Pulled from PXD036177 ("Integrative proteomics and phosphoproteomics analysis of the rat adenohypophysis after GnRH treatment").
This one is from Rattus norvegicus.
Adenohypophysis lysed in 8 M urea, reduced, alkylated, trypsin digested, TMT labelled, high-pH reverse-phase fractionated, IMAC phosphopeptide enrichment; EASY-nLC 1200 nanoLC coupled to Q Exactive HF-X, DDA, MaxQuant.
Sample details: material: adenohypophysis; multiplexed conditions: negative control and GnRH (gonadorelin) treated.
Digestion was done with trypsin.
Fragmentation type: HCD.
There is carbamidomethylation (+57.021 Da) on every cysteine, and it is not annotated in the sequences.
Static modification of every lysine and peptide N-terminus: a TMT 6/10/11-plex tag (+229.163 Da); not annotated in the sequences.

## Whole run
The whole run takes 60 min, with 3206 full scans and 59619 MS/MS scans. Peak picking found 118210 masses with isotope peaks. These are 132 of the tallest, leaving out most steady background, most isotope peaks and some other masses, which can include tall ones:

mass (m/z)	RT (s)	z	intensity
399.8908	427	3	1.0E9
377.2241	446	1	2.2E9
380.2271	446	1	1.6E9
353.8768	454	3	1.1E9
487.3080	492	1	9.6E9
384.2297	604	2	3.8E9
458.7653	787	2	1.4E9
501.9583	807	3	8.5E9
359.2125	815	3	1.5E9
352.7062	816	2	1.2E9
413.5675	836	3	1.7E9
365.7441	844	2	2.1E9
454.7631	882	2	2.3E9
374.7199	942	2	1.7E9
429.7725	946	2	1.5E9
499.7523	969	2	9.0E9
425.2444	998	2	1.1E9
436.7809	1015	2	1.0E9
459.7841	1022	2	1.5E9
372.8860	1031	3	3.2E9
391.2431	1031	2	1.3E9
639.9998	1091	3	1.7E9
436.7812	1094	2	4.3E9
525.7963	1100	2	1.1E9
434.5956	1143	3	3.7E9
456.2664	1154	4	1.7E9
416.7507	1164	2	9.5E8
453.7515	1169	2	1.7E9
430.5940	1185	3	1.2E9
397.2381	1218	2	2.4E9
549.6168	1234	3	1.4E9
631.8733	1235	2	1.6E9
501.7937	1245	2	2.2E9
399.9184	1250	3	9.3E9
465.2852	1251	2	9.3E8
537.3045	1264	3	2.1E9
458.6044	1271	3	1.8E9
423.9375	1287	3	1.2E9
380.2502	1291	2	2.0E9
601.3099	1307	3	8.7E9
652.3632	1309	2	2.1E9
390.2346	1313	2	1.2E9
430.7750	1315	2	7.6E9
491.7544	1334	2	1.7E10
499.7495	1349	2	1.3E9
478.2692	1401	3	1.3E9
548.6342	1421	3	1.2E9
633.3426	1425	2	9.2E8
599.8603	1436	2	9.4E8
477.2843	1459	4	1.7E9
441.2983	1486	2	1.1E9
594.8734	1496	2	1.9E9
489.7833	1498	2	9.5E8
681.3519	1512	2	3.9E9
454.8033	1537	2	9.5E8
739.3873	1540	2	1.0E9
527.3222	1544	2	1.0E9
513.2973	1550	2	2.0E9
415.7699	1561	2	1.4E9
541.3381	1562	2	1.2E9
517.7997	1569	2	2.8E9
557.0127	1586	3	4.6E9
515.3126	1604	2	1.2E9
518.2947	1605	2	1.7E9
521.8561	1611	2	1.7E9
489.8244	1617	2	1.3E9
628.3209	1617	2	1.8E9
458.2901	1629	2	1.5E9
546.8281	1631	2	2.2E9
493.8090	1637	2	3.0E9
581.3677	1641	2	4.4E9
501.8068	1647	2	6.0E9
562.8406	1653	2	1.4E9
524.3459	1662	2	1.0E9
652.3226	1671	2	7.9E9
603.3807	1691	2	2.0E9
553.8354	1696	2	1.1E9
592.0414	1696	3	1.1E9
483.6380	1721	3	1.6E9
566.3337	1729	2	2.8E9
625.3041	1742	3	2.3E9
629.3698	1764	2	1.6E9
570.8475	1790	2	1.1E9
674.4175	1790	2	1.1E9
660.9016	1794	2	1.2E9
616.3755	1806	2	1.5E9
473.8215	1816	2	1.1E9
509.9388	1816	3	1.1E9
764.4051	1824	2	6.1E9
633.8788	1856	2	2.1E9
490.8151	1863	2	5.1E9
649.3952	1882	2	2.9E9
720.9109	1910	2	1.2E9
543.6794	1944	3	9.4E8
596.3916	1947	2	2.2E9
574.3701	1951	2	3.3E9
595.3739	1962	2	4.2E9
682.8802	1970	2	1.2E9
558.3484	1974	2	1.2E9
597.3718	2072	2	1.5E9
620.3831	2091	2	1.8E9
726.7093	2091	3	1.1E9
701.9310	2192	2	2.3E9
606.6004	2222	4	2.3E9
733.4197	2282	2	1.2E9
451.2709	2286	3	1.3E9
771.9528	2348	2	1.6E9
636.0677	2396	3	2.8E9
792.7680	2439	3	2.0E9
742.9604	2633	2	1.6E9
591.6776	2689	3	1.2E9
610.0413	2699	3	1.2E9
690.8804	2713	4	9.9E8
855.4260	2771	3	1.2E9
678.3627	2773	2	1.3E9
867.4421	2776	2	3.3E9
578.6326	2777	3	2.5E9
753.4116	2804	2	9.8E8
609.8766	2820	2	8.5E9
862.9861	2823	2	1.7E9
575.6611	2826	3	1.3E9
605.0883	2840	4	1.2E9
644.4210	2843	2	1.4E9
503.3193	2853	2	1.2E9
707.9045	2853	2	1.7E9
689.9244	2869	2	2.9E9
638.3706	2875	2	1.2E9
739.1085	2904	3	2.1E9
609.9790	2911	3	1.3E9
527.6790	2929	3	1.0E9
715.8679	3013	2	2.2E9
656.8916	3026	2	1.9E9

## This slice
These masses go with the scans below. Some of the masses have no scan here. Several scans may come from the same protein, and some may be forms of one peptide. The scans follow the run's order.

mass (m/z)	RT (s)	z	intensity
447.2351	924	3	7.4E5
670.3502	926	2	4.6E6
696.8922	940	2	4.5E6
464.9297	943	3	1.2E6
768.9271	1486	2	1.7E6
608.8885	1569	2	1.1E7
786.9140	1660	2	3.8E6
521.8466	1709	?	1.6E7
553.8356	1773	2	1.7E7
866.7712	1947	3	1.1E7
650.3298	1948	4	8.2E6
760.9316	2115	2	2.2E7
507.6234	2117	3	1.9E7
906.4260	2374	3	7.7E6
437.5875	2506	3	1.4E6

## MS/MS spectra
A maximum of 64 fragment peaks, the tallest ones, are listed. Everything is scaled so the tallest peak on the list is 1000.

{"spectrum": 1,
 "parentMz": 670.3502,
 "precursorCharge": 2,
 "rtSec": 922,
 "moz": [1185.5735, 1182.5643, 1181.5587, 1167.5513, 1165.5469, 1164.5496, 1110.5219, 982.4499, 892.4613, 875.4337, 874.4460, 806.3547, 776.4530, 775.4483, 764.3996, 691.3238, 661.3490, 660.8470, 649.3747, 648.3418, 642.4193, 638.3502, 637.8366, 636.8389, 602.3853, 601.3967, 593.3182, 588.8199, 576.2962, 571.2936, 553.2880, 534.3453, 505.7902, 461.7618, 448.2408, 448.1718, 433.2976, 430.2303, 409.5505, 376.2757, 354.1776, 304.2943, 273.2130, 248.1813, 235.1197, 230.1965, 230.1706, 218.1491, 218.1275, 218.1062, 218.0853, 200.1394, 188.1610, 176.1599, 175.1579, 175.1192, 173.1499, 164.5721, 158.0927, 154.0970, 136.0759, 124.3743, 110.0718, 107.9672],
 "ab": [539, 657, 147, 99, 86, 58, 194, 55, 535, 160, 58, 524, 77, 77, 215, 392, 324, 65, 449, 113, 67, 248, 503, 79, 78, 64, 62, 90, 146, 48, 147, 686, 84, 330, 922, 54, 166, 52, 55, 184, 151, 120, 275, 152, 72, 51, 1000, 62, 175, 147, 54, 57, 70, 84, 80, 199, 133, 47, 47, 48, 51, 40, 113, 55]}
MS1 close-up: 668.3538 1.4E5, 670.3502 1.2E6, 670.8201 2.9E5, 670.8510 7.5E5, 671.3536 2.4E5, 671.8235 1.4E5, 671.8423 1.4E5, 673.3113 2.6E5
Annotation: [(376.2757, "y1 +K"), (433.2976, "y2 +G"), (534.3453, "y3 +T"), (649.3747, "y4 +D"), (764.3996, "y5 +D"), (892.4613, "y6 +Q"), (448.2408, "b1 +W[Dioxidation]"), (576.2962, "b2 +Q"), (691.3238, "b3 +D"), (806.3547, "b4 +D"), (874.4460, "y6-H2O"), (875.4337, "y6-NH3"), (661.3490, "p-H2O++"), (230.1706, "tag ion")]
What it could be: {"W[Dioxidation]QDDTGK": "90%"}

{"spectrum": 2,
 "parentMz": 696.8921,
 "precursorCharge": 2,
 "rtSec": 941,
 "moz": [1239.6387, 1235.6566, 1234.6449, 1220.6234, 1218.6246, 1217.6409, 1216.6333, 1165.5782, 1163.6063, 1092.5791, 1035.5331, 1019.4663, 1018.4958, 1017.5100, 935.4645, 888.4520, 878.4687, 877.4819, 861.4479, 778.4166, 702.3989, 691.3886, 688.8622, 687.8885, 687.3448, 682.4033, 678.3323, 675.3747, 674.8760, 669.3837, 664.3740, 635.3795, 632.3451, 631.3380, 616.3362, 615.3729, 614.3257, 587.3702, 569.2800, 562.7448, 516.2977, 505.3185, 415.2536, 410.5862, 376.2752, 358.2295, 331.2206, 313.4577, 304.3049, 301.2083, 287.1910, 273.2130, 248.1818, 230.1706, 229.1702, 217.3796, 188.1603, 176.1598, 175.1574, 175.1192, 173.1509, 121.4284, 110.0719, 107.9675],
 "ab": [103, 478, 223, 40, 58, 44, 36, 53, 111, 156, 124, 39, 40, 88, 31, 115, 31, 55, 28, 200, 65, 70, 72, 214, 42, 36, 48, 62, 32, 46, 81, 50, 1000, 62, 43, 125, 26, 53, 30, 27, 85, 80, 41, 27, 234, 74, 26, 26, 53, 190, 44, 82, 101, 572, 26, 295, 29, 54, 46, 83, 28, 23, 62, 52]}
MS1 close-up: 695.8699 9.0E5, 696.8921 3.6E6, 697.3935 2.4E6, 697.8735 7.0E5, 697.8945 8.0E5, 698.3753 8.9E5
Annotation: [(376.2752, "y1 +K"), (505.3185, "y2 +E"), (691.3886, "y4 +GE"), (778.4166, "y5 +S"), (877.4819, "y6 +V"), (1092.5791, "y9 +GGT"), (301.2083, "b1 +A"), (358.2295, "b2 +G"), (415.2536, "b3 +G"), (516.2977, "b4 +T"), (615.3729, "b5 +V"), (702.3989, "b6 +S"), (888.4520, "b8 +GE"), (1017.5100, "b9 +E"), (273.2130, "a1"), (587.3702, "a5"), (687.8885, "p-H2O++"), (230.1706, "tag ion")]
What it could be: {"AGGTVSGEEK": "99%"}

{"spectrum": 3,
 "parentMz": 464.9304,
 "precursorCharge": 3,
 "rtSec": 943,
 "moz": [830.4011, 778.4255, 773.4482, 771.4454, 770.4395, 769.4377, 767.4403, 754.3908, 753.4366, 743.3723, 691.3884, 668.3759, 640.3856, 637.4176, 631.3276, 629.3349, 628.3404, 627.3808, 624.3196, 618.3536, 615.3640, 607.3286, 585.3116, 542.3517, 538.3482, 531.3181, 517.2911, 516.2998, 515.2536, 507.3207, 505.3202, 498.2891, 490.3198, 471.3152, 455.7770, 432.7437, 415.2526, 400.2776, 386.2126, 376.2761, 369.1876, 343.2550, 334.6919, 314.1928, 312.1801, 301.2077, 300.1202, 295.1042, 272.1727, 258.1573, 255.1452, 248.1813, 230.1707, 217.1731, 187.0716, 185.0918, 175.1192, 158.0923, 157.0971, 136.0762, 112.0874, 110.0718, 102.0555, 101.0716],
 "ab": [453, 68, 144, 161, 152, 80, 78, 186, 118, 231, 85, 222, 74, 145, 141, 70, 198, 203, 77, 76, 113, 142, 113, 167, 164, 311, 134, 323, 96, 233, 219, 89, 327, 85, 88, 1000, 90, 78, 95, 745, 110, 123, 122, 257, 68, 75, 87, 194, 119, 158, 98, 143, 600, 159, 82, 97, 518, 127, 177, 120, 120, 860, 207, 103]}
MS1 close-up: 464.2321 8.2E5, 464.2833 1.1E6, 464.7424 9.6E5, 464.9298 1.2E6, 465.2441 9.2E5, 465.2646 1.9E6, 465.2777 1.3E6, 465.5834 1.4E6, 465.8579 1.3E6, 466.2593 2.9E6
The same neutral mass as scan 2, in a different charge state and at about the same time. Shared peaks include that scan's b1, b3, b4, b5, y1, y2, y4 and y5.
Annotation: [(376.2761, "y1 +K"), (505.3202, "y2 +E"), (691.3884, "y4 +GE"), (778.4255, "y5 +S"), (301.2077, "b1 +A"), (415.2526, "b3 +GG"), (516.2998, "b4 +T"), (615.3640, "b5 +V"), (498.2891, "b4-H2O"), (102.0555, "immonium E"), (230.1707, "tag ion")]
What it could be: {"AGGTVSGEEK": "90%"}

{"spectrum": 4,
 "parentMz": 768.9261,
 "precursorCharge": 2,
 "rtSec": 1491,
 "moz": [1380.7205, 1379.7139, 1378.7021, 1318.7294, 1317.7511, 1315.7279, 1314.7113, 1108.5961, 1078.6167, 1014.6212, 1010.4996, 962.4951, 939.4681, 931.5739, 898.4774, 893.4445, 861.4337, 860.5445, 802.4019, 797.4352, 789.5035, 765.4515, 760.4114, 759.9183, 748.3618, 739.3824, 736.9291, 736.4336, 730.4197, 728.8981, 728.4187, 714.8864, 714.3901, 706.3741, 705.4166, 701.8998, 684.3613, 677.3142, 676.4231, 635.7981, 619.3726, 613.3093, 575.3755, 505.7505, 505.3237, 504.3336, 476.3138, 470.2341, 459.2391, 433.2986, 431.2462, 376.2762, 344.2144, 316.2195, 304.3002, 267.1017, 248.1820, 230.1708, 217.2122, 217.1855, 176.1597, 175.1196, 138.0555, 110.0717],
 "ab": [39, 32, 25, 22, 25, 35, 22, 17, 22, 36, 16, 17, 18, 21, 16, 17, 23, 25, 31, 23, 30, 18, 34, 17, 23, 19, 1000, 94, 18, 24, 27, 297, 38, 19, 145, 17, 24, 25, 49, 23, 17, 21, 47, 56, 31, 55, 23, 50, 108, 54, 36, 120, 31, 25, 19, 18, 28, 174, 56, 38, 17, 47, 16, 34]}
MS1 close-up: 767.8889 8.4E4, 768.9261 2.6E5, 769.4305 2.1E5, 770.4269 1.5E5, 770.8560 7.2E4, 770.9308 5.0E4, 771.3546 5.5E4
Annotation: [(376.2762, "y1 +K"), (433.2986, "y2 +G"), (504.3336, "y3 +A"), (575.3755, "y4 +A"), (676.4231, "y5 +T"), (789.5035, "y6 +L"), (860.5445, "y7 +A"), (931.5739, "y8 +A"), (1078.6167, "y9 +M[Oxidation]"), (344.2144, "b1 +N"), (459.2391, "b2 +D"), (677.3142, "b4 +M[Oxidation]A"), (748.3618, "b5 +A"), (861.4337, "b6 +L"), (962.4951, "b7 +T"), (1014.6212, "y9-CH4SO"), (797.4352, "b6-CH4SO"), (316.2195, "a1"), (431.2462, "a2"), (736.9291, "p-CH4SO++"), (759.9183, "p-H2O++"), (760.4114, "p-NH3++"), (230.1708, "tag ion")]
What it could be: {"NDM[Oxidation]AALTAAGK": "99%"}

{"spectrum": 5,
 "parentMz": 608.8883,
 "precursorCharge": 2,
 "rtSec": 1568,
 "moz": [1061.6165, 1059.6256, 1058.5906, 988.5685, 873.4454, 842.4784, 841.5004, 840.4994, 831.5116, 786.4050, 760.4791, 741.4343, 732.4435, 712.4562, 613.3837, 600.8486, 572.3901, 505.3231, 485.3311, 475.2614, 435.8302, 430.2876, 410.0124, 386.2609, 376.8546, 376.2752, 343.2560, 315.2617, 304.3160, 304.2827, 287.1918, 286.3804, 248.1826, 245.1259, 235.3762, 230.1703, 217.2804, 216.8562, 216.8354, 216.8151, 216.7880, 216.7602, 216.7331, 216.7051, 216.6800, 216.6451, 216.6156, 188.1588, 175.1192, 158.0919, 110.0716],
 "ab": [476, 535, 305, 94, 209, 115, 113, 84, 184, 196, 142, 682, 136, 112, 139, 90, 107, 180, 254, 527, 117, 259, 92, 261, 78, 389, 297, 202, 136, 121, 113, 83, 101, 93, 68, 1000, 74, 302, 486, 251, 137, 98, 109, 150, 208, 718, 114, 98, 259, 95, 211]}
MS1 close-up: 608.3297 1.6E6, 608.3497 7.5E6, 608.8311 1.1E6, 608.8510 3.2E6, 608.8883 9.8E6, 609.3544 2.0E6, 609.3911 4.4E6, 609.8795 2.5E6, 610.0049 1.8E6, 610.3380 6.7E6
Annotation: [(376.2752, "y1 +K"), (505.3231, "y2 +E"), (732.4435, "y4 +QV"), (831.5116, "y5 +V"), (287.1918, "b1 +G"), (386.2609, "b2 +V"), (485.3311, "b3 +V"), (613.3837, "b4 +Q"), (712.4562, "b5 +V"), (841.5004, "b6 +E"), (230.1703, "tag ion")]
What it could be: {"GVVQVEK": "99%"}

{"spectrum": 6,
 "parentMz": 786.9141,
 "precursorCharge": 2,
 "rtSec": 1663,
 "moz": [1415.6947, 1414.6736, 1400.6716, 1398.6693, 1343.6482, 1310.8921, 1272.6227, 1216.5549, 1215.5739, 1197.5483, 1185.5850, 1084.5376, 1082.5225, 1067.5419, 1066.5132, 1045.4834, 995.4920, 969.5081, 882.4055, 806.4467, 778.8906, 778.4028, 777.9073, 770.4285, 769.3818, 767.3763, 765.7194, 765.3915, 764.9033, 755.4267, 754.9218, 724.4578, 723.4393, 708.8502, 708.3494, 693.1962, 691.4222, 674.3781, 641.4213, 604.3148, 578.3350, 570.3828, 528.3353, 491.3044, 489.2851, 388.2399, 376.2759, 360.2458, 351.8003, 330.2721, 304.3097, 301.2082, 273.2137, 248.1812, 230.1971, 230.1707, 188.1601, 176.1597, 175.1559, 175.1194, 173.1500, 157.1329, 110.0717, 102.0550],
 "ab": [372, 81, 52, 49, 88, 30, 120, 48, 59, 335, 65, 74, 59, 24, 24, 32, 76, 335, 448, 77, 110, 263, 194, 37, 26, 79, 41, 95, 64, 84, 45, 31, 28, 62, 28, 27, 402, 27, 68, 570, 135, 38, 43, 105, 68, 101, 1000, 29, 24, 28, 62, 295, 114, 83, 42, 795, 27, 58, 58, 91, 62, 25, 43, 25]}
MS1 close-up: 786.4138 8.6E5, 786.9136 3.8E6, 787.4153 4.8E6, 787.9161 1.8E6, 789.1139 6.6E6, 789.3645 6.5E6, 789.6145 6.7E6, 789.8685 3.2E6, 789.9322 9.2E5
Annotation: [(376.2759, "y1 +K"), (491.3044, "y2 +D"), (578.3350, "y3 +S"), (691.4222, "y4 +L"), (806.4467, "y5 +D"), (969.5081, "y6 +Y"), (1084.5376, "y7 +D"), (1185.5850, "y8 +T"), (1272.6227, "y9 +S"), (301.2082, "b1 +A"), (388.2399, "b2 +S"), (489.2851, "b3 +T"), (604.3148, "b4 +D"), (767.3763, "b5 +Y"), (882.4055, "b6 +D"), (995.4920, "b7 +L"), (1082.5225, "b8 +S"), (1197.5483, "b9 +D"), (273.2137, "a1"), (360.2458, "a2"), (777.9073, "p-H2O++"), (778.4028, "p-NH3++"), (230.1707, "tag ion")]
What it could be: {"ASTDYDLSDK": "99%"}

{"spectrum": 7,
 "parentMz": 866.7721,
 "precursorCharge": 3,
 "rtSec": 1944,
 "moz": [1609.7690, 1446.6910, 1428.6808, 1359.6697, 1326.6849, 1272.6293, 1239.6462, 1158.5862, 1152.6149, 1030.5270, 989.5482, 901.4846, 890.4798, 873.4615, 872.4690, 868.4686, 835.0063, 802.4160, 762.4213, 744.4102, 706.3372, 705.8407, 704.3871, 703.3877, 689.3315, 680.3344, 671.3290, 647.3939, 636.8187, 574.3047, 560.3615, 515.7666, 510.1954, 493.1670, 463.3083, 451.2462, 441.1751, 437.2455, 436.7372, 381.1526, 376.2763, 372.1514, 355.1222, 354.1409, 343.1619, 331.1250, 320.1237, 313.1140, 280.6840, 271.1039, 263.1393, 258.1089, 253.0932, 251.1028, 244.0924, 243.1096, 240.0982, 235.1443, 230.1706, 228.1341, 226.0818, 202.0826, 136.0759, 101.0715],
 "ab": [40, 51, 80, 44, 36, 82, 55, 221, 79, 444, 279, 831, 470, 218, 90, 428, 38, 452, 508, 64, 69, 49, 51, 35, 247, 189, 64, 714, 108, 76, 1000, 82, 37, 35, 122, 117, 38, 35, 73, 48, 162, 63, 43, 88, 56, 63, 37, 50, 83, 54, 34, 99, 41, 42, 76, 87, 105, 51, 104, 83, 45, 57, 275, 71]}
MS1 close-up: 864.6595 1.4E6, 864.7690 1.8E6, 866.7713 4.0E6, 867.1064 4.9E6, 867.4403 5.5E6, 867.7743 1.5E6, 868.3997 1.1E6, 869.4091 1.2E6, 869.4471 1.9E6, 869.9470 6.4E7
Annotation: [(376.2763, "y1 +K"), (463.3083, "y2 +S"), (560.3615, "y3 +P"), (280.6840, "y3++"), (647.3939, "y4 +S"), (762.4213, "y5 +D"), (890.4798, "y6 +Q"), (989.5482, "y7 +V"), (1152.6149, "y8 +Y"), (1239.6462, "y9 +S"), (1326.6849, "y10 +S"), (574.3047, "b3 +TQD"), (689.3315, "b4 +D"), (802.4160, "b5 +L"), (901.4846, "b6 +V"), (1030.5270, "b7 +E"), (1158.5862, "b8 +Q"), (1272.6293, "b9 +N"), (1359.6697, "b10 +S"), (1446.6910, "b11 +S"), (1609.7690, "b12 +Y"), (744.4102, "y5-H2O"), (872.4690, "y6-H2O"), (873.4615, "y6-NH3"), (436.7372, "y6-H2O++"), (1428.6808, "b11-H2O"), (202.0826, "internal NS"), (228.1341, "internal VQ"), (235.1443, "internal YV-CO"), (240.0982, "internal EQ-H2O"), (243.1096, "internal QN"), (244.0924, "internal QD"), (251.1028, "internal SY"), (258.1089, "internal EQ"), (263.1393, "internal YV"), (313.1140, "internal QDS-H2O"), (331.1250, "internal QDS"), (343.1619, "internal VQD"), (354.1409, "internal EQN-H2O"), (372.1514, "internal EQN"), (101.0715, "immonium Q"), (136.0759, "immonium Y"), (230.1706, "tag ion")]
What it could be: {"TQDDLVEQNSSYVQDSPSK": "99%"}

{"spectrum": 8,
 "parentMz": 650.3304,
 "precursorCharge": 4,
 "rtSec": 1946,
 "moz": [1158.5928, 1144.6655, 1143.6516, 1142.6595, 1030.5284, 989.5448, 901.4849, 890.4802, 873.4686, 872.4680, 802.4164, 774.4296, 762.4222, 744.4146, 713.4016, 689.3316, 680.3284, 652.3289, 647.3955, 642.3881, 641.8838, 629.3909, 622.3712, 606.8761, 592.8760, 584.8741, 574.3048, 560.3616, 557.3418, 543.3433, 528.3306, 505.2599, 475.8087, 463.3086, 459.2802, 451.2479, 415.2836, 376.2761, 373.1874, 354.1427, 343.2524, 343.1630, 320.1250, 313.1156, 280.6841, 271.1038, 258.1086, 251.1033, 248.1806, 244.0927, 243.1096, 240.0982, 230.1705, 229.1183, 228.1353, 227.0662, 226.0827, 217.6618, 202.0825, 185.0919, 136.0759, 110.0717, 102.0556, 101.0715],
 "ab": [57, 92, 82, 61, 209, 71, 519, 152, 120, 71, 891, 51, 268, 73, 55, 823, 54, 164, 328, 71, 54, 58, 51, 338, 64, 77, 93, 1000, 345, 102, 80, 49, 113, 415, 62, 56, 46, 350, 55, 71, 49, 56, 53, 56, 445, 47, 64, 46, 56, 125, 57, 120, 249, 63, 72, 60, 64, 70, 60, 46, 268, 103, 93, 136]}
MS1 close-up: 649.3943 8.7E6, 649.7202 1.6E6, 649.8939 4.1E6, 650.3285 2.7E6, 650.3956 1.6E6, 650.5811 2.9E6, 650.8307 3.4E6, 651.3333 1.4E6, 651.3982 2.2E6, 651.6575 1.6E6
Same neutral mass as scan 7, in a different charge state and at about the same time. Recurring here: scan 7's y1, y2, y3, y3++, y4, y5, y6 and y7.
Annotation: [(376.2761, "y1 +K"), (463.3086, "y2 +S"), (560.3616, "y3 +P"), (280.6841, "y3++"), (647.3955, "y4 +S"), (762.4222, "y5 +D"), (890.4802, "y6 +Q"), (989.5448, "y7 +V"), (459.2802, "b2 +TQ"), (574.3048, "b3 +D"), (689.3316, "b4 +D"), (802.4164, "b5 +L"), (901.4849, "b6 +V"), (1030.5284, "b7 +E"), (1158.5928, "b8 +Q"), (744.4146, "y5-H2O"), (872.4680, "y6-H2O"), (185.0919, "internal SP"), (202.0825, "internal NS"), (228.1353, "internal VQ"), (229.1183, "internal DL"), (240.0982, "internal EQ-H2O"), (243.1096, "internal QN"), (244.0927, "internal QD"), (251.1033, "internal SY"), (258.1086, "internal EQ"), (343.1630, "internal VQD"), (101.0715, "immonium Q"), (102.0556, "immonium E"), (136.0759, "immonium Y"), (230.1705, "tag ion")]
What it could be: {"TQDDLVEQNSSYVQDSPSK": "99%"}

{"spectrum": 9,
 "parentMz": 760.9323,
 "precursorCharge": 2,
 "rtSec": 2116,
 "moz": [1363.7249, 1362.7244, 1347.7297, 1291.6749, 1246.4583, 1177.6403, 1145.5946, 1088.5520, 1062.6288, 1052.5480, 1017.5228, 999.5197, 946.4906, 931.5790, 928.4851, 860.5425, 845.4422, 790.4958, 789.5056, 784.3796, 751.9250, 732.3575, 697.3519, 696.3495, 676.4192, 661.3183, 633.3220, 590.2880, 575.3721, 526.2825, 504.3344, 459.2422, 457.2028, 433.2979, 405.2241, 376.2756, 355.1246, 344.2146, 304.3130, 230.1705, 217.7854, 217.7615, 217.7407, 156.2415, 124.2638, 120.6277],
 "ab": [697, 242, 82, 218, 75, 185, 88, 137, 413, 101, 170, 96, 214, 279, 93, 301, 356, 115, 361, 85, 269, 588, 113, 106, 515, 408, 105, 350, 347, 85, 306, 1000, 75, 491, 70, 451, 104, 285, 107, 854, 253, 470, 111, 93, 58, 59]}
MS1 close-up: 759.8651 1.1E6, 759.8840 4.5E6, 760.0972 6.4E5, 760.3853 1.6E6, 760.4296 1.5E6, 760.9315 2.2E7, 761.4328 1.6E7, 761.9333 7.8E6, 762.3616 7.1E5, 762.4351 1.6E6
Compared with scan 4, this peptide measures about 15.99 Da lighter. Recurring here: scan 4's y1, y2, y3, y4, y5, y6, y7 and y8. Moved by the same mass: scan 4's b4 to 661.3183, b5 to 732.3575, b6 to 845.4422, b7 to 946.4906, y9 to 1062.6288.
Annotation: [(376.2756, "y1 +K"), (433.2979, "y2 +G"), (504.3344, "y3 +A"), (575.3721, "y4 +A"), (676.4192, "y5 +T"), (789.5056, "y6 +L"), (860.5425, "y7 +A"), (931.5790, "y8 +A"), (1062.6288, "y9 +M"), (1177.6403, "y10 +D"), (344.2146, "b1 +N"), (459.2422, "b2 +D"), (590.2880, "b3 +M"), (661.3183, "b4 +A"), (732.3575, "b5 +A"), (845.4422, "b6 +L"), (946.4906, "b7 +T"), (1017.5228, "b8 +A"), (1088.5520, "b9 +A"), (1145.5946, "b10 +G"), (928.4851, "b7-H2O"), (999.5197, "b8-H2O"), (633.3220, "a4"), (751.9250, "p-H2O++"), (230.1705, "tag ion")]
What it could be: {"NDMAALTAAGK": "99%"}

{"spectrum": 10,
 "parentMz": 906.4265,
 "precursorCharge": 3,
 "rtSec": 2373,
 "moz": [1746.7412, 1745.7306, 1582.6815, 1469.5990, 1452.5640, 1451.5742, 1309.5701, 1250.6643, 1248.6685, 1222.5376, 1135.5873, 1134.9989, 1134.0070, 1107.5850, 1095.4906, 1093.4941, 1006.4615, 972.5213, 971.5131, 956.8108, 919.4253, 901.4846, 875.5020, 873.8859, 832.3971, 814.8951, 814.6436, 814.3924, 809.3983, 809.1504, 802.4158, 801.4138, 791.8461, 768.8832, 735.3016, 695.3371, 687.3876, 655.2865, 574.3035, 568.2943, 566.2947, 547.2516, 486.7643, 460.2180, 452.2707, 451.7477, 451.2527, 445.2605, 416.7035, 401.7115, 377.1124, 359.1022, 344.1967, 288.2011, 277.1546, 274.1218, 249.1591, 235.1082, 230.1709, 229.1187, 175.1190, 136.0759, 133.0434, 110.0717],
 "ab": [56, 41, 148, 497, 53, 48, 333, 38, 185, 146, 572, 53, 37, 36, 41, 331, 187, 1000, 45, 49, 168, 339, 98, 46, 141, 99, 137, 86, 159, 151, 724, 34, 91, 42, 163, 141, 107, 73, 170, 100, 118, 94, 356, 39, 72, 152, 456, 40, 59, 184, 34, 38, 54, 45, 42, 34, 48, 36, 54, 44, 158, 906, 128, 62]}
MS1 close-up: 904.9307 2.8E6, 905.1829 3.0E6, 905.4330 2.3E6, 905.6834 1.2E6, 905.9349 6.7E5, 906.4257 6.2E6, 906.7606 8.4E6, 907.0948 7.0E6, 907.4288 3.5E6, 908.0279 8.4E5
Annotation: [(175.1190, "y1 +R"), (288.2011, "y2 +I"), (566.2947, "y4 +DY"), (695.3371, "y5 +E"), (832.3971, "y6 +H"), (416.7035, "y6++"), (919.4253, "y7 +S"), (460.2180, "y7++"), (1006.4615, "y8 +S"), (1093.4941, "y9 +S"), (547.2516, "y9++"), (1222.5376, "y10 +E"), (1309.5701, "y11 +S"), (655.2865, "y11++"), (1469.5990, "y12 +C"), (735.3016, "y12++"), (1582.6815, "y13 +I"), (791.8461, "y13++"), (1745.7306, "y14 +Y"), (445.2605, "b2 +SQ"), (574.3035, "b3 +E"), (687.3876, "b4 +I"), (802.4158, "b5 +D"), (901.4846, "b6 +V"), (972.5213, "b7 +A"), (1135.5873, "b8 +Y"), (1248.6685, "b9 +I"), (1134.0070, "b18++"), (814.3924, "y6-H2O"), (1452.5640, "y12-NH3"), (1107.5850, "a8"), (229.1187, "internal ID"), (235.1082, "internal AY"), (249.1591, "internal YI-CO"), (274.1218, "internal IC"), (277.1546, "internal YI"), (359.1022, "internal CSE-H2O"), (377.1124, "internal CSE"), (110.0717, "immonium H"), (133.0434, "immonium C(cam)"), (136.0759, "immonium Y"), (230.1709, "tag ion"), (1746.7412, "y14 isotope")]
What it could be: {"SQEIDVAYICSESSSHEDYIR": "99%"}

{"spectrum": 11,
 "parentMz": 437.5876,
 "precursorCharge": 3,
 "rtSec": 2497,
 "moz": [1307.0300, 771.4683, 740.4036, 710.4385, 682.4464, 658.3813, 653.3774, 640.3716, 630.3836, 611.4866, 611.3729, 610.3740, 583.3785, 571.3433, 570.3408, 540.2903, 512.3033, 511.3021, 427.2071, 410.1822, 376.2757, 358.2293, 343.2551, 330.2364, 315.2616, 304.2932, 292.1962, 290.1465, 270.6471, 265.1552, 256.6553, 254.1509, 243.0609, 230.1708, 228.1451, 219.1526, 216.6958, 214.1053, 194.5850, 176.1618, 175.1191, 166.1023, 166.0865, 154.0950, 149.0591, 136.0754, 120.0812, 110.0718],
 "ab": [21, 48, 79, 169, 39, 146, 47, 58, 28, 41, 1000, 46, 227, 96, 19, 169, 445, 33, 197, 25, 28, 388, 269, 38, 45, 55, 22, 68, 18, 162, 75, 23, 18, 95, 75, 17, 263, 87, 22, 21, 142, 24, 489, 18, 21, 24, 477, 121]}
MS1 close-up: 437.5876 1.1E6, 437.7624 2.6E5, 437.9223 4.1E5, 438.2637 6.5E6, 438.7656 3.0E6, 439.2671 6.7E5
Annotation: [(175.1191, "y1 +R"), (290.1465, "y2 +D"), (427.2071, "y3 +H"), (214.1053, "y3++"), (540.2903, "y4 +L"), (270.6471, "y4++"), (653.3774, "y5 +L"), (740.4036, "y6 +S"), (343.2551, "b1 +L"), (571.3433, "b3 +PM"), (658.3813, "b4 +S"), (771.4683, "b5 +L"), (511.3021, "b7++ +LH"), (410.1822, "y3-NH3"), (640.3716, "b4-H2O"), (315.2616, "a1"), (630.3836, "a4"), (110.0718, "immonium H"), (230.1708, "tag ion")]
What it could be: {"LPMSLLHDR": "99%"}

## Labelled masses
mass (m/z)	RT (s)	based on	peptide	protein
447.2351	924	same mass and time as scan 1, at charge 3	W[Dioxidation]QDDTGK	Rpl3
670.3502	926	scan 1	W[Dioxidation]QDDTGK	Rpl3
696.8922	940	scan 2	AGGTVSGEEK	Apeh
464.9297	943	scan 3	AGGTVSGEEK	Apeh
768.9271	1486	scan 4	NDM[Oxidation]AALTAAGK	Atp5f1c
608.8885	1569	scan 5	GVVQVEK	Gnl2
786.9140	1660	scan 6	ASTDYDLSDK	Rpl3
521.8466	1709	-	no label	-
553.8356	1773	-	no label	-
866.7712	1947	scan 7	TQDDLVEQNSSYVQDSPSK	Rnmt
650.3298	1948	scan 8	TQDDLVEQNSSYVQDSPSK	Rnmt
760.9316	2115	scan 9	NDMAALTAAGK	Atp5f1c
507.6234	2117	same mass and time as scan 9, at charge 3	NDMAALTAAGK	Atp5f1c
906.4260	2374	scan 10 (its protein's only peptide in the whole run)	SQEIDVAYICSESSSHEDYIR	Blvra (rests on one peptide)
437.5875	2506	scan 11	LPMSLLHDR	Gnl2

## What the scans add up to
- Scans 1 and 6: 2 peptides of Large ribosomal subunit protein uL3 (Rpl3, P21531). These scans cover residues 137-143 and 303-312 of its 403 residues.
- Scans 5 and 11: 2 peptides of Nucleolar GTP-binding protein 2 (Gnl2, F7ENI9). These scans cover residues 116-124 and 380-386 of its 743 residues.